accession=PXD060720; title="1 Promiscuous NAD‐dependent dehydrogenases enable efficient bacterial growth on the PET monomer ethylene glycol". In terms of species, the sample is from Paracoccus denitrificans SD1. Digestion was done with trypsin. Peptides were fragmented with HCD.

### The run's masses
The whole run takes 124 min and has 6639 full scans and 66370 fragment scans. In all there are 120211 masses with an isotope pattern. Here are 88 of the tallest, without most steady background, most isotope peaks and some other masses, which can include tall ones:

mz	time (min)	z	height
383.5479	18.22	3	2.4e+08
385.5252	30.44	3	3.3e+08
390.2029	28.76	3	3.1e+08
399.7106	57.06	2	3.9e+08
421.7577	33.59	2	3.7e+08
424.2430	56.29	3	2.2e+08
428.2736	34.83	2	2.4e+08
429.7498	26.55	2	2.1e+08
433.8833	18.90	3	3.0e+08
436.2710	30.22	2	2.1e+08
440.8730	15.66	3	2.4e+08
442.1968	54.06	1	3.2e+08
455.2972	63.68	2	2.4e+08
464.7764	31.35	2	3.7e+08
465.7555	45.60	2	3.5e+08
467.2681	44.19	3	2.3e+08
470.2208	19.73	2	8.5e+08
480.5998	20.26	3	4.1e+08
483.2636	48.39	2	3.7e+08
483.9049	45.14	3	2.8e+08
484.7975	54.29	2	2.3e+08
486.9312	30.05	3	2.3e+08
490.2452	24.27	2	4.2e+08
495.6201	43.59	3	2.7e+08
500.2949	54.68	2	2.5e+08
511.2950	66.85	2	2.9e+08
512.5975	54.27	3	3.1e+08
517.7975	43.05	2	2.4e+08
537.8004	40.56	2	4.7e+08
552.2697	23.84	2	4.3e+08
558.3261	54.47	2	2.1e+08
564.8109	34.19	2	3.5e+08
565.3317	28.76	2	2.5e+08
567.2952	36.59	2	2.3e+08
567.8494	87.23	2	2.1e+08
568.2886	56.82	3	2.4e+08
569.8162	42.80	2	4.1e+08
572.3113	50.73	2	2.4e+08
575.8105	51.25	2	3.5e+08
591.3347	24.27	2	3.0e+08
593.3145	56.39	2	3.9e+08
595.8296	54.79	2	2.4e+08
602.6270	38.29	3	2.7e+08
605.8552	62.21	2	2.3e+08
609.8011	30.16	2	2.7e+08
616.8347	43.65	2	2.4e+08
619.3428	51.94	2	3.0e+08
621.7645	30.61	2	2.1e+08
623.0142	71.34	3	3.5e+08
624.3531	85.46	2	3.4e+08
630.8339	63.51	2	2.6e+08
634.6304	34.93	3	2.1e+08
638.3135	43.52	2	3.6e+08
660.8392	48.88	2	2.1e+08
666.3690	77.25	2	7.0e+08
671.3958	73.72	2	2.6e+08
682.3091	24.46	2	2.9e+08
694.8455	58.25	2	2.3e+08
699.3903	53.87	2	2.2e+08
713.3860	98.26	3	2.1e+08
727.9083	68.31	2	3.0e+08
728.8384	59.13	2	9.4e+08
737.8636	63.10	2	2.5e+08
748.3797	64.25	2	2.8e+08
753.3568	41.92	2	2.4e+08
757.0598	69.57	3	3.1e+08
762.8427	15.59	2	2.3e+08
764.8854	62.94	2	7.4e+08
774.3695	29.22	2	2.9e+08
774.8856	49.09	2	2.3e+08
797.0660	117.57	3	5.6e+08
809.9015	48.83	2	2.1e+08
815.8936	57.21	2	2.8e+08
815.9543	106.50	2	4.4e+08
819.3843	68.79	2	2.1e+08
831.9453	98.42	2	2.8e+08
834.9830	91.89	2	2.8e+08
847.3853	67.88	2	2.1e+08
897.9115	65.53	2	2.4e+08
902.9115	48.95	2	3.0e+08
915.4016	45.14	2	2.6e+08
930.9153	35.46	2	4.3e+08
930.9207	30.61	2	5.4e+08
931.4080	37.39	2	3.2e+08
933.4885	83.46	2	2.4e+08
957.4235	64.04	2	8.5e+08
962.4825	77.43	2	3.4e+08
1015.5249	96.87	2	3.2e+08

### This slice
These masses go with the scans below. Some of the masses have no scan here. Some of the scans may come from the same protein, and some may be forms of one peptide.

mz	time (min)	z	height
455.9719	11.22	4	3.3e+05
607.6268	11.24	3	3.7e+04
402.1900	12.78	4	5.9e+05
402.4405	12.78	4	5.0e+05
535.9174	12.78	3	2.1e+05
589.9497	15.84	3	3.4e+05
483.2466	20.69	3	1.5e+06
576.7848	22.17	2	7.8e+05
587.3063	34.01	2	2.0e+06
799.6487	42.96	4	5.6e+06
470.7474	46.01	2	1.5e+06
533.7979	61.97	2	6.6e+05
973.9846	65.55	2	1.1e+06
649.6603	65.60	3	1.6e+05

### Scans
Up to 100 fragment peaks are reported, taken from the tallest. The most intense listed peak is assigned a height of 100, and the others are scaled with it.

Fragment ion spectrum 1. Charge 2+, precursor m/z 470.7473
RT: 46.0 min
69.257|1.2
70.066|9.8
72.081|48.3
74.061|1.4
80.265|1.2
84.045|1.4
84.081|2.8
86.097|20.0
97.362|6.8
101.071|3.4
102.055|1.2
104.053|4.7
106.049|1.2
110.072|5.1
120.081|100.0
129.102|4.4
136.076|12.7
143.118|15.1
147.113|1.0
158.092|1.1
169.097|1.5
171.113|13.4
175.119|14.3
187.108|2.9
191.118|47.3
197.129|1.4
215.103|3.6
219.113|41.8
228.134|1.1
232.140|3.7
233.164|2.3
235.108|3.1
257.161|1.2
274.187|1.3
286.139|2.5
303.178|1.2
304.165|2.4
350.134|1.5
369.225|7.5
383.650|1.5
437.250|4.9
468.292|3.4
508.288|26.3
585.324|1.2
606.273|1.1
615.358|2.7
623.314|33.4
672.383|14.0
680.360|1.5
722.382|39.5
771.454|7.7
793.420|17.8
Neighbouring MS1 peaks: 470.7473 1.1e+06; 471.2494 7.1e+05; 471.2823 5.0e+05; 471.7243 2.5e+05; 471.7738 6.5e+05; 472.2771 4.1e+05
Peaks accounted for: y1 +R = 175.119 | y2 +V = 274.187 | y3 +Y = 437.250 | y4 +A = 508.288 | y5 +D = 623.314 | y6 +V = 722.382 | y7 +A = 793.420 | b2 +FA = 219.113 | y1-NH3 = 158.092 | y2-NH3 = 257.161 | a2 = 191.118 | int VD-CO = 187.108 | int VD = 215.103 | int AY = 235.108 | int AVD = 286.139 | int DAY = 350.134 | imm V = 72.081 | imm F = 120.081 | imm Y = 136.076
Peptide: FAVDAYVR
Assignment confidence: 99%
Protein: Pyrroloquinoline-quinone synthase (pqqC, A1B4K7)
Apparently also in the isolation window: AVVGFVPPR/2 at m/z 471.28, with b2 = 171.113 | y3 = 369.225 | y4 = 468.292 | y5 = 615.358 | y6 = 672.383 | y7 = 771.454

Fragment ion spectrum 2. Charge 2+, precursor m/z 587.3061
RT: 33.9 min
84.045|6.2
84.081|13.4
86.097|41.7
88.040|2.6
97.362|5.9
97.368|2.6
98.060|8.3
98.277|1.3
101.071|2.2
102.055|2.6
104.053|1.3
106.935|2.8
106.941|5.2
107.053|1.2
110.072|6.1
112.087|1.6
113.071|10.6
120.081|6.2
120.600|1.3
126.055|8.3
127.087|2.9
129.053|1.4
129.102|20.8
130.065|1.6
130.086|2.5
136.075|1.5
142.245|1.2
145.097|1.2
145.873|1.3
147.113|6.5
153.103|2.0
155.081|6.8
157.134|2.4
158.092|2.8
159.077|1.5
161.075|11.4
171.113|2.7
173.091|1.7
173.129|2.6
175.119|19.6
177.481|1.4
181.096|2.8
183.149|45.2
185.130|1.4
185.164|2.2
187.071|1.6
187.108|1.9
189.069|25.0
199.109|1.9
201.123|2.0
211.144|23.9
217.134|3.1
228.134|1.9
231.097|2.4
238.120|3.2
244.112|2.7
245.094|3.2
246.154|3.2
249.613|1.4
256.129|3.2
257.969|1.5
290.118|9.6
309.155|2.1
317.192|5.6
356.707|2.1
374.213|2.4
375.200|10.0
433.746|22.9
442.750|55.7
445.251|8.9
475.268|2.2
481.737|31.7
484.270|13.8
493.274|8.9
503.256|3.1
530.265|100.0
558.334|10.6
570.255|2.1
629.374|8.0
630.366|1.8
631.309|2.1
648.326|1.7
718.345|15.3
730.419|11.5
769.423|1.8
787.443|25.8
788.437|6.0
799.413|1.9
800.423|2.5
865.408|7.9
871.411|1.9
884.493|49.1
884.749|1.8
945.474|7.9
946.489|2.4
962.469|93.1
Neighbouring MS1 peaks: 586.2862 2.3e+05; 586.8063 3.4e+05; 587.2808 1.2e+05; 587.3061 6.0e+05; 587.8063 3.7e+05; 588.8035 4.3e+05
Peaks accounted for: y1 +R = 175.119 | y2 +A = 246.154 | y3 +A = 317.192 | y4 +Q = 445.251 | y5 +L = 558.334 | y6 +A = 629.374 | y7 +T = 730.419 | y8 +G = 787.443 | y9 +P = 884.493 | y9²⁺ = 442.750 | y10²⁺ +T = 493.274 | b2 +GM = 189.069 | b3 +T = 290.118 | y1-NH3 = 158.092 | y7-H2O²⁺ = 356.707 | y8-H2O = 769.423 | y9-H2O²⁺ = 433.746 | y10-H2O²⁺ = 484.270 | a2 = 161.075 | int TPG-H2O = 238.120 | int TPG = 256.129 | imm Q-NH3 = 84.045 | imm L/I = 86.097 | imm Q = 101.071 | imm M = 104.053 | imm R-NH3 = 112.087
Peptide: GMTPGTALQAAR
Assignment confidence: 99%
Protein: VIT family protein (Pden_1253, A1B1G4)

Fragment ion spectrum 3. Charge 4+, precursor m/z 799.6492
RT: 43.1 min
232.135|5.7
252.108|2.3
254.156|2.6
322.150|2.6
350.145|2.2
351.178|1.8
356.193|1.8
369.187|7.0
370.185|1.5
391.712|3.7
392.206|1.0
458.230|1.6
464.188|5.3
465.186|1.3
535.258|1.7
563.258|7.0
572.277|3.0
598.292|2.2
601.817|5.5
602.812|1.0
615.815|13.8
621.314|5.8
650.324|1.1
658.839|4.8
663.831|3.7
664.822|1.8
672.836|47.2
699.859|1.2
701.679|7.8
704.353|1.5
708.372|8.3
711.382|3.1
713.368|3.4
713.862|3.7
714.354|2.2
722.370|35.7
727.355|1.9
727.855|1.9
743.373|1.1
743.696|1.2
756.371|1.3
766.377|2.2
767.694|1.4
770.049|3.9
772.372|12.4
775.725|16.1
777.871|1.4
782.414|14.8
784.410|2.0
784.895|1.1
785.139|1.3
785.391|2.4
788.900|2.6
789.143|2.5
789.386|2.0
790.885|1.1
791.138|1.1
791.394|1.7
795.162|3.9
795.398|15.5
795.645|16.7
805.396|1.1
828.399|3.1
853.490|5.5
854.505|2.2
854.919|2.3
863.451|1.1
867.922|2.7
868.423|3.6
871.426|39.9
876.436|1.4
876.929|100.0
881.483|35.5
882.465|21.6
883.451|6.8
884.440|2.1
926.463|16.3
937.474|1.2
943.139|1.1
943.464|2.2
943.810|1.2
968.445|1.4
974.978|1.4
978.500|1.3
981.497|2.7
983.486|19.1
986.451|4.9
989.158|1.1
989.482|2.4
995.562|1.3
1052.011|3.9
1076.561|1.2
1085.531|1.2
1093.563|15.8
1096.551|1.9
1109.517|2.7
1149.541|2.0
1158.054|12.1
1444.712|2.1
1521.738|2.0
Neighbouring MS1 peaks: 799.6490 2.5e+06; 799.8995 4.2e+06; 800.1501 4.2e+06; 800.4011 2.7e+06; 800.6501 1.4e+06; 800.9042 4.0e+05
Peaks accounted for: nothing assigned
Peptide: no peptide assigned

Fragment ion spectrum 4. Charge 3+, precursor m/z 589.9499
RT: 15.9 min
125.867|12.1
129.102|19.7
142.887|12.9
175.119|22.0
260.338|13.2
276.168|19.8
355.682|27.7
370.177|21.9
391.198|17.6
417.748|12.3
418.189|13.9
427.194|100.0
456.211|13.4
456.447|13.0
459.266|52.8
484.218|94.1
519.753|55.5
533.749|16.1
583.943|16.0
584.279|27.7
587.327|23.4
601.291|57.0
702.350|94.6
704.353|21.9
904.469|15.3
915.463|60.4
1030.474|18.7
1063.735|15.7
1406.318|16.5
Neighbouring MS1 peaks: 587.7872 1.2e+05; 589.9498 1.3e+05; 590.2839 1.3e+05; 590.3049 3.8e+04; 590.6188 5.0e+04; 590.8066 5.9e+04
Peaks accounted for: y1 +R = 175.119 | y5 = 459.266 | y6 +Q = 587.327 | y7 +D = 702.350 | y10 +GGV = 915.463 | y11 +D = 1030.474 | y12²⁺ +H = 584.279 | b5 = 601.291 | b7²⁺ +HD = 427.194 | b9²⁺ +GG = 484.218 | b10²⁺ +V = 533.749 | b7-H2O²⁺ = 418.189 | p-H2O³⁺ = 583.943
Peptide: SRIEDHDGGVDQGGGIR
Assignment confidence: 99%
Protein: Pyrroloquinoline-quinone synthase (pqqC, A1B4K7)

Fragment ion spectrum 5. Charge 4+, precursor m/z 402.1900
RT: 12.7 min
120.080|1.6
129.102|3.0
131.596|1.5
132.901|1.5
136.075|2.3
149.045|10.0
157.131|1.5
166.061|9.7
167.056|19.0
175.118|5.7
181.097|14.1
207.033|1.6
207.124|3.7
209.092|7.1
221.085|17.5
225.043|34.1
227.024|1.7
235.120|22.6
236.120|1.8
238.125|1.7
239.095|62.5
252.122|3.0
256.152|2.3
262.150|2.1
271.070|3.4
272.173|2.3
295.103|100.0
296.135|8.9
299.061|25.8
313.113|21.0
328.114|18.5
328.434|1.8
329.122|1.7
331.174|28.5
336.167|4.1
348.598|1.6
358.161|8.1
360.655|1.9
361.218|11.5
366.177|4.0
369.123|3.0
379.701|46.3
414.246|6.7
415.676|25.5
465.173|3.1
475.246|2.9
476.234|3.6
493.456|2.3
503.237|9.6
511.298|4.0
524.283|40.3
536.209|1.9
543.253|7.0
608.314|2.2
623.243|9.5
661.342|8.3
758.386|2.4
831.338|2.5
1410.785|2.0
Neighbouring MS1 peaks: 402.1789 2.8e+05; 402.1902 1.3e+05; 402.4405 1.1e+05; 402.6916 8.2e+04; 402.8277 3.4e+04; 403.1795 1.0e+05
Peaks accounted for: y1 +R = 175.118 | y2 +S = 262.150 | y3 +V = 361.218 | y4 +Y = 524.283 | y5 +H = 661.342 | y5²⁺ = 331.174 | y6 +P = 758.386 | y6²⁺ = 379.701 | y9²⁺ +PDD = 543.253 | b2-NH3 = 209.092 | b4-H2O = 366.177 | b5-H2O = 503.237 | b5-H2O²⁺ = 252.122 | b7-H2O²⁺ = 358.161 | b8-H2O²⁺ = 415.676 | int SAH = 296.135 | int PDD = 328.114 | int HPDD = 465.173 | imm Y = 136.075
Peptide: QPSAHPDDPHYVSR
Assignment confidence: 99%
Protein: VIT family protein (Pden_1253, A1B1G4)

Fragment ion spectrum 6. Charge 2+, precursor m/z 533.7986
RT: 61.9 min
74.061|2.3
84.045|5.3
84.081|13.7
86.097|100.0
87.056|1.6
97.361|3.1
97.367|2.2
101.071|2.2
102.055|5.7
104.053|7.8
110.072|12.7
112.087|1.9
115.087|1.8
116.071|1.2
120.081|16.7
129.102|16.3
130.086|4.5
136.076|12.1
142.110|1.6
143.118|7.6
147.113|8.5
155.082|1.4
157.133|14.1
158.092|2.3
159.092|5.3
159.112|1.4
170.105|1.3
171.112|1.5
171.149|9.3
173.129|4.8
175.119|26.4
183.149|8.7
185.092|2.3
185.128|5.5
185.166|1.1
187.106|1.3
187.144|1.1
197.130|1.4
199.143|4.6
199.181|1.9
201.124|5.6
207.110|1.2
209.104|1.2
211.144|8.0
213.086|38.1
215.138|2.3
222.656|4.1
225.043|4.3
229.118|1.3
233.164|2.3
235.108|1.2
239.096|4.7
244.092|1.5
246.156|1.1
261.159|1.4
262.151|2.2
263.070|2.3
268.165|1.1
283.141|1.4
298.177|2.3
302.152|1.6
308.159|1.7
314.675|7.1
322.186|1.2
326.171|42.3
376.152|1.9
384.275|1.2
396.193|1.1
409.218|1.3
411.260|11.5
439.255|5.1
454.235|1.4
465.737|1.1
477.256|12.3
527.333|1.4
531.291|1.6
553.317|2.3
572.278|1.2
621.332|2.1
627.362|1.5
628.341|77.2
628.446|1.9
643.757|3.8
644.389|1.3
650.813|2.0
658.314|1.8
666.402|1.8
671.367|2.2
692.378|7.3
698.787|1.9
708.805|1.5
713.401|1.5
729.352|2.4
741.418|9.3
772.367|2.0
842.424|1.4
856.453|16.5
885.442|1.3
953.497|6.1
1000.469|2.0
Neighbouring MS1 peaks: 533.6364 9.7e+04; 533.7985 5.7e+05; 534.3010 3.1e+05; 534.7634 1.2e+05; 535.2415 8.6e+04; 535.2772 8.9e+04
Peaks accounted for: y1 +R = 175.119 | y5 = 531.291 | y6 +P = 628.341 | y6²⁺ = 314.675 | y7 +I = 741.418 | y8 +D = 856.453 | y9 +P = 953.497 | y9²⁺ = 477.256 | b2 +LP = 211.144 | b3 +D = 326.171 | b4 +I = 439.255 | y1-NH3 = 158.092 | b3-H2O = 308.159 | a2 = 183.149 | a3 = 298.177 | a4 = 411.260 | int GL-CO = 143.118 | int PG = 155.082 | int LA-CO = 157.133 | int GL = 171.112 | int PD-CO = 185.092 | int LA = 185.128 | int DI-CO = 201.124 | int PD = 213.086 | int DI = 229.118 | int IPG = 268.165 | imm L/I = 86.097 | imm R-NH3 = 112.087
Peptide: LPDIPGLADR
Assignment confidence: 99%
Protein: Thioredoxin reductase (Pden_3120, A1B6Q7)

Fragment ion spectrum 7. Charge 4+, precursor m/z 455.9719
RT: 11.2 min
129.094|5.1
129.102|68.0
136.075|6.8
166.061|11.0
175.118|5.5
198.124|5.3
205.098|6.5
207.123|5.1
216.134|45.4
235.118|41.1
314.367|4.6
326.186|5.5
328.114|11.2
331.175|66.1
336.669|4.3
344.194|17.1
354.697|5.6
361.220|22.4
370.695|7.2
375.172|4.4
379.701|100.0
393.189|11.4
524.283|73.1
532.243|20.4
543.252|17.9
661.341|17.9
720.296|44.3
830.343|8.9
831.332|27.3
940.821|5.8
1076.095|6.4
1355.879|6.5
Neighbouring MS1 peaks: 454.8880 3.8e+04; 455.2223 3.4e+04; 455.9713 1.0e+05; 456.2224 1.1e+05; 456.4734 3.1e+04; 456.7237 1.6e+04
Compared with scan 5, this peptide measures about 215.13 Da heavier. The peaks in common include scan 5's y1, y3, y4, y5, y5²⁺, y6²⁺ and y9²⁺.
Peaks accounted for: y1 +R = 175.118 | y3 +VS = 361.220 | y4 +Y = 524.283 | y5 +H = 661.341 | y5²⁺ = 331.175 | y6²⁺ +P = 379.701 | y9²⁺ +PDD = 543.252 | b2 +SK = 216.134 | b3 +Q = 344.194 | b10²⁺ = 532.243 | y6-H2O²⁺ = 370.695 | b2-H2O = 198.124 | b3-H2O = 326.186 | int HP-CO = 207.123 | int HP = 235.118 | int PDD = 328.114 | int PSAH = 393.189 | imm Y = 136.075
Peptide: SKQPSAHPDDPHYVSR
Assignment confidence: 99%
Protein: VIT family protein (Pden_1253, A1B1G4)

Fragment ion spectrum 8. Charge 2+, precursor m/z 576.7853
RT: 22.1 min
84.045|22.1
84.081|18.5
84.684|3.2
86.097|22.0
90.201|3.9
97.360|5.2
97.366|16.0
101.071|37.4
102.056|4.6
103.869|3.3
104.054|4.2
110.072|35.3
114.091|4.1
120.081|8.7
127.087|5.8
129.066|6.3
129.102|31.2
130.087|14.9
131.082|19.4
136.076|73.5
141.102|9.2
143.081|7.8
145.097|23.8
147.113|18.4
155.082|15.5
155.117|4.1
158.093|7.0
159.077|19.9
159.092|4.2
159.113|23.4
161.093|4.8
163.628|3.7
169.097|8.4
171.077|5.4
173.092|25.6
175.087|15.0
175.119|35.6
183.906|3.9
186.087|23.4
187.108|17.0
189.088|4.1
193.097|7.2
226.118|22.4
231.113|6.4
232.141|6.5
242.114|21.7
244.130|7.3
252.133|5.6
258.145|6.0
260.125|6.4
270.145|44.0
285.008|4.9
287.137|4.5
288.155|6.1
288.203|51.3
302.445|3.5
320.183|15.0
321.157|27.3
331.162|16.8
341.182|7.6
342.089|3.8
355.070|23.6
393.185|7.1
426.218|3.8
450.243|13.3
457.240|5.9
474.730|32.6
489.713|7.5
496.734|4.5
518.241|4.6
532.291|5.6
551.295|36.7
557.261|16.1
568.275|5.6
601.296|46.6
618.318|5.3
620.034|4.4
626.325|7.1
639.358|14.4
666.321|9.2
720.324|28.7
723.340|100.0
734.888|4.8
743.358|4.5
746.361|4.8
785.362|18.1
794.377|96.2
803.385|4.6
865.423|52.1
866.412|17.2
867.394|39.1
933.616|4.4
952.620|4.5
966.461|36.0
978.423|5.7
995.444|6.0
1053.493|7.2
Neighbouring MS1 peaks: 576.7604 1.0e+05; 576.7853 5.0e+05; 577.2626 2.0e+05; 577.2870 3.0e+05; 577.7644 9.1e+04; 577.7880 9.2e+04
Peaks accounted for: y1 +R = 175.119 | y2 +G = 232.141 | y4 +FA = 450.243 | y5 +T = 551.295 | y6 +D = 666.321 | y7 +G = 723.340 | y8 +A = 794.377 | y9 +A = 865.423 | y10 +T = 966.461 | y11 +S = 1053.493 | b2 +VS = 187.108 | b3 +T = 288.155 | y1-NH3 = 158.093 | y10-H2O²⁺ = 474.730 | y11-H2O²⁺ = 518.241 | b2-H2O = 169.097 | b3-H2O = 270.145 | b4-H2O = 341.182 | a2 = 159.113 | p-NH3²⁺ = 568.275 | int TAA-H2O = 226.118 | int STA-H2O = 242.114 | int TAA = 244.130 | int STA = 260.125 | int STAA = 331.162 | imm F = 120.081
Peptide: VSTAAGDTFAGR
Assignment confidence: 99%
Protein: Thioredoxin reductase (Pden_3120, A1B6Q7)
Apparently also in the isolation window: SAQFYMNHR/2 at m/z 577.26, with b2 = 159.077 | b3 = 287.137 | y3 = 426.218 | y4 = 557.261 | y5 = 720.324 | y6 = 867.394

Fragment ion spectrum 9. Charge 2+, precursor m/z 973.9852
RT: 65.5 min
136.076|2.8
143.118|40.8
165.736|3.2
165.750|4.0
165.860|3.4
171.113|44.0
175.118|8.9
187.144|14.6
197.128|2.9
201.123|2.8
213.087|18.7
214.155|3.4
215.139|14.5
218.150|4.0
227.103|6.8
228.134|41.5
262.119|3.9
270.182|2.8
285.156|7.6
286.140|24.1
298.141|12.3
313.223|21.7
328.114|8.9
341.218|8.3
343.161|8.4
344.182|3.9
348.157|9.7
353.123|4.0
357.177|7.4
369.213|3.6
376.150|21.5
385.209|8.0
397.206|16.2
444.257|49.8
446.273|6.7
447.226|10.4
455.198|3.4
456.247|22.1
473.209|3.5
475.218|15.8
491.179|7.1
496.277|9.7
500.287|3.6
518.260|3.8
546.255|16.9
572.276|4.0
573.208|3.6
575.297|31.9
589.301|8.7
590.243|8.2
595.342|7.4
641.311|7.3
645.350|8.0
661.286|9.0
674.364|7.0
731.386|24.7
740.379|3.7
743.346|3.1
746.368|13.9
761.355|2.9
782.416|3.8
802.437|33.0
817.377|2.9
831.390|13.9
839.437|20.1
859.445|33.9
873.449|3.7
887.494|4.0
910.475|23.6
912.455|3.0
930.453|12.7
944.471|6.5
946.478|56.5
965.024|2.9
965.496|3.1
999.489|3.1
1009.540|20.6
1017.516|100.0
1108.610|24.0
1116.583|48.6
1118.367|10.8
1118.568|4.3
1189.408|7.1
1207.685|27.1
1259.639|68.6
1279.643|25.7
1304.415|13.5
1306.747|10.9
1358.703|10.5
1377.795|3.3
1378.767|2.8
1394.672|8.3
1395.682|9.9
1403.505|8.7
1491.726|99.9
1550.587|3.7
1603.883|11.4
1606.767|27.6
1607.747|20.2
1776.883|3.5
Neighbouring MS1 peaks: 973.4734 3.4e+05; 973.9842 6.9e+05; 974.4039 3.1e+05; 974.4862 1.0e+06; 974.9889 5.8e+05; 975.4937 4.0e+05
Peaks accounted for: y1 +R = 175.118 | y4 +PAT = 444.257 | y5 +M = 575.297 | y6 +V = 674.364 | y7 +G = 731.386 | y9 +GA = 859.445 | y10 +S = 946.478 | y11 +A = 1017.516 | y12 +V = 1116.583 | y13 +Y = 1279.643 | y14 +D = 1394.672 | y15 +P = 1491.726 | y15²⁺ = 746.368 | y16 +D = 1606.767 | b2 +AV = 171.113 | b3 +G = 228.134 | b4 +L = 341.218 | b5 +D = 456.247 | b8 +PDY = 831.390 | b9 +V = 930.453 | b9-H2O = 912.455 | a2 = 143.118 | a4 = 313.223 | int DP = 213.087 | int VGL = 270.182 | int GAGV = 285.156 | int GLD = 286.140 | int DPD = 328.114 | int PDY = 376.150 | int VGLD = 385.209 | int PDYV = 475.218 | int DPDY = 491.179 | int PDYVA = 546.255 | imm Y = 136.076 | y14 13C = 1395.682
Peptide: AVGLDPDYVASGAGVMPATR
Assignment confidence: 99%
Protein: Pyrroloquinoline-quinone synthase (pqqC, A1B4K7)

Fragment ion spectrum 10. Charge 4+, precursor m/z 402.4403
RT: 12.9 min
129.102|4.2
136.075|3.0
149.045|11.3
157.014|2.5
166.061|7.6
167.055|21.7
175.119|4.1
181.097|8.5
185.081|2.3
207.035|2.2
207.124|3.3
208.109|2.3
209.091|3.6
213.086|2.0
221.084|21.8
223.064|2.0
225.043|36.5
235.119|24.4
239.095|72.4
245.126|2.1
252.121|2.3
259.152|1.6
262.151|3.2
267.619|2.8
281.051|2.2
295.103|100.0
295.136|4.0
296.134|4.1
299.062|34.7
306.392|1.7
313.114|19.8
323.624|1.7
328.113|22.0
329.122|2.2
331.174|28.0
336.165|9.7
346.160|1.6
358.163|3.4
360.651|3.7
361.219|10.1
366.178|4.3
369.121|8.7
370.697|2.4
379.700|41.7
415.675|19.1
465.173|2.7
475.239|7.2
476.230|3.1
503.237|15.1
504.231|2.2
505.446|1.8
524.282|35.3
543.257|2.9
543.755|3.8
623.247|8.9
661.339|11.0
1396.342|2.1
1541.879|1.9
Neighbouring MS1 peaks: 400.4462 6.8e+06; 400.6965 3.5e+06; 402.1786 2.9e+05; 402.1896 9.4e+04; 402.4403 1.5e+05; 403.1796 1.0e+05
Peaks accounted for: y1 +R = 175.119 | y2 +S = 262.151 | y3 +V = 361.219 | y4 +Y = 524.282 | y5 +H = 661.339 | y5²⁺ = 331.174 | y6²⁺ +P = 379.700 | y9²⁺ +PDD = 543.257 | y2-NH3 = 245.126 | y6-H2O²⁺ = 370.697 | b2-H2O = 208.109 | b2-NH3 = 209.091 | b3-H2O = 295.136 | b4-H2O = 366.178 | b5-H2O = 503.237 | b5-H2O²⁺ = 252.121 | b7-H2O²⁺ = 358.163 | b8-H2O²⁺ = 415.675 | int SAH = 296.134 | int PDD = 328.113 | int HPDD = 465.173 | imm Y = 136.075 | y9²⁺ 13C = 543.755
Peptide: QPSAHPDDPHYVSR as its M+1 isotope
Assignment confidence: 99%
Protein: VIT family protein (Pden_1253, A1B1G4)

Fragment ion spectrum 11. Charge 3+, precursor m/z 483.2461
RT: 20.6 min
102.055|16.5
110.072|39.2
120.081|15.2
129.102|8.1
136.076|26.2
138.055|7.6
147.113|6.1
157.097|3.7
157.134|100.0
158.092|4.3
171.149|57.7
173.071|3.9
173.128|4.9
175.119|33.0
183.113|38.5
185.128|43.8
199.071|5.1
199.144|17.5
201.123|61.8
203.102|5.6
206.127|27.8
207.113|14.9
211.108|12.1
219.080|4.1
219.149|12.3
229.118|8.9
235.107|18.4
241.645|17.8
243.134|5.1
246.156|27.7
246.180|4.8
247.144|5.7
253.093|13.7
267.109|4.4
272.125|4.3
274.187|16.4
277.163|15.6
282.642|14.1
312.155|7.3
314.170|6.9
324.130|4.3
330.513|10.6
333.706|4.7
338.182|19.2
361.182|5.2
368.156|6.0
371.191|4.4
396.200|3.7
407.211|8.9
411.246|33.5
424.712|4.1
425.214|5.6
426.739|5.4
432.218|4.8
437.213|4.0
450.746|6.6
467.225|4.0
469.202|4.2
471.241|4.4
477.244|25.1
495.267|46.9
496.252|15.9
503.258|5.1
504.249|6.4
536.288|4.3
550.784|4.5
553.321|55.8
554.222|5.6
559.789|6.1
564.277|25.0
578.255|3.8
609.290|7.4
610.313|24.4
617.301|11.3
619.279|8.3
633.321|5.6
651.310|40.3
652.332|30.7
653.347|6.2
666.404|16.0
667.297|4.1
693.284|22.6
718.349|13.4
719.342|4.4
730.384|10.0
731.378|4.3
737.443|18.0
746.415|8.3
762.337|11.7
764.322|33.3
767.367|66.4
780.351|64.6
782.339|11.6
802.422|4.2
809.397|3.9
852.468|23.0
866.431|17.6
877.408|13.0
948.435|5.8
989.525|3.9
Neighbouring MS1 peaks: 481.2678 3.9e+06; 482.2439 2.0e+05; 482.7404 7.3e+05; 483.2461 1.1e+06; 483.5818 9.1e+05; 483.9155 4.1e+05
Peaks accounted for: y1 +R = 175.119 | y2 +V = 274.187 | y3 +H = 411.246 | y3²⁺ = 206.127 | y4²⁺ +A = 241.645 | y5 +A = 553.321 | y5²⁺ = 277.163 | y6 +L = 666.404 | y6²⁺ = 333.706 | y7 +A = 737.443 | y8 +D = 852.468 | y8²⁺ = 426.739 | y9 +H = 989.525 | y9²⁺ = 495.267 | y10²⁺ +E = 559.789 | y11²⁺ +T = 610.313 | y11³⁺ = 407.211 | b2 +EV = 229.118 | b7 = 782.339 | y1-NH3 = 158.092 | y5-NH3 = 536.288 | y10-H2O²⁺ = 550.784 | b2-H2O = 211.108 | b3-H2O = 312.155 | b5-H2O = 578.255 | b6-H2O = 693.284 | b7-H2O = 764.322 | b8-H2O = 877.408 | b9-H2O = 948.435 | a1 = 102.055 | a2 = 201.123 | p-H2O³⁺ = 477.244 | int HDA = 324.130 | int TEH = 368.156 | int DALA = 371.191 | int HDAL = 437.213 | int VTEH = 467.225 | imm H = 110.072
Peptide: EVTEHDALAAHVR
Assignment confidence: 99%
Protein: VIT family protein (Pden_1253, A1B1G4)

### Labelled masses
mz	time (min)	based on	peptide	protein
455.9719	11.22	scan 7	SKQPSAHPDDPHYVSR	VIT family protein (A1B1G4)
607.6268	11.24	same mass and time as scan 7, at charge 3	SKQPSAHPDDPHYVSR	VIT family protein (A1B1G4)
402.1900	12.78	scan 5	QPSAHPDDPHYVSR	VIT family protein (A1B1G4)
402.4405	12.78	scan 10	QPSAHPDDPHYVSR as its M+1 isotope	VIT family protein (A1B1G4)
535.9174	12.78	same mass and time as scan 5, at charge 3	QPSAHPDDPHYVSR	VIT family protein (A1B1G4)
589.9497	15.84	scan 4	SRIEDHDGGVDQGGGIR	pqqC
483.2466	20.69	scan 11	EVTEHDALAAHVR	VIT family protein (A1B1G4)
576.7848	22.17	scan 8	VSTAAGDTFAGR	Thioredoxin reductase (A1B6Q7)
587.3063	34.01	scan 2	GMTPGTALQAAR	VIT family protein (A1B1G4)
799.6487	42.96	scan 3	unknown	-
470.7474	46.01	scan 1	FAVDAYVR	pqqC
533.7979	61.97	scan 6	LPDIPGLADR	Thioredoxin reductase (A1B6Q7)
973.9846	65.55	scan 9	AVGLDPDYVASGAGVMPATR	pqqC
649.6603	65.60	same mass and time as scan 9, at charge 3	AVGLDPDYVASGAGVMPATR	pqqC

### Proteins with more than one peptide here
- Scans 1, 4 and 9: 3 peptides of Pyrroloquinoline-quinone synthase (pqqC, A1B4K7). These scans cover residues 82-98 and 106-133 of its 264 residues.
- Scans 2, 5, 7, 10 and 11: 4 peptides of VIT family protein (Pden_1253, A1B1G4). These scans cover residues 2-17 and 112-136 of its 235 residues.
- Scans 6 and 8: 2 peptides of Thioredoxin reductase (Pden_3120, A1B6Q7). These scans cover residues 90-101 and 113-122 of its 294 residues.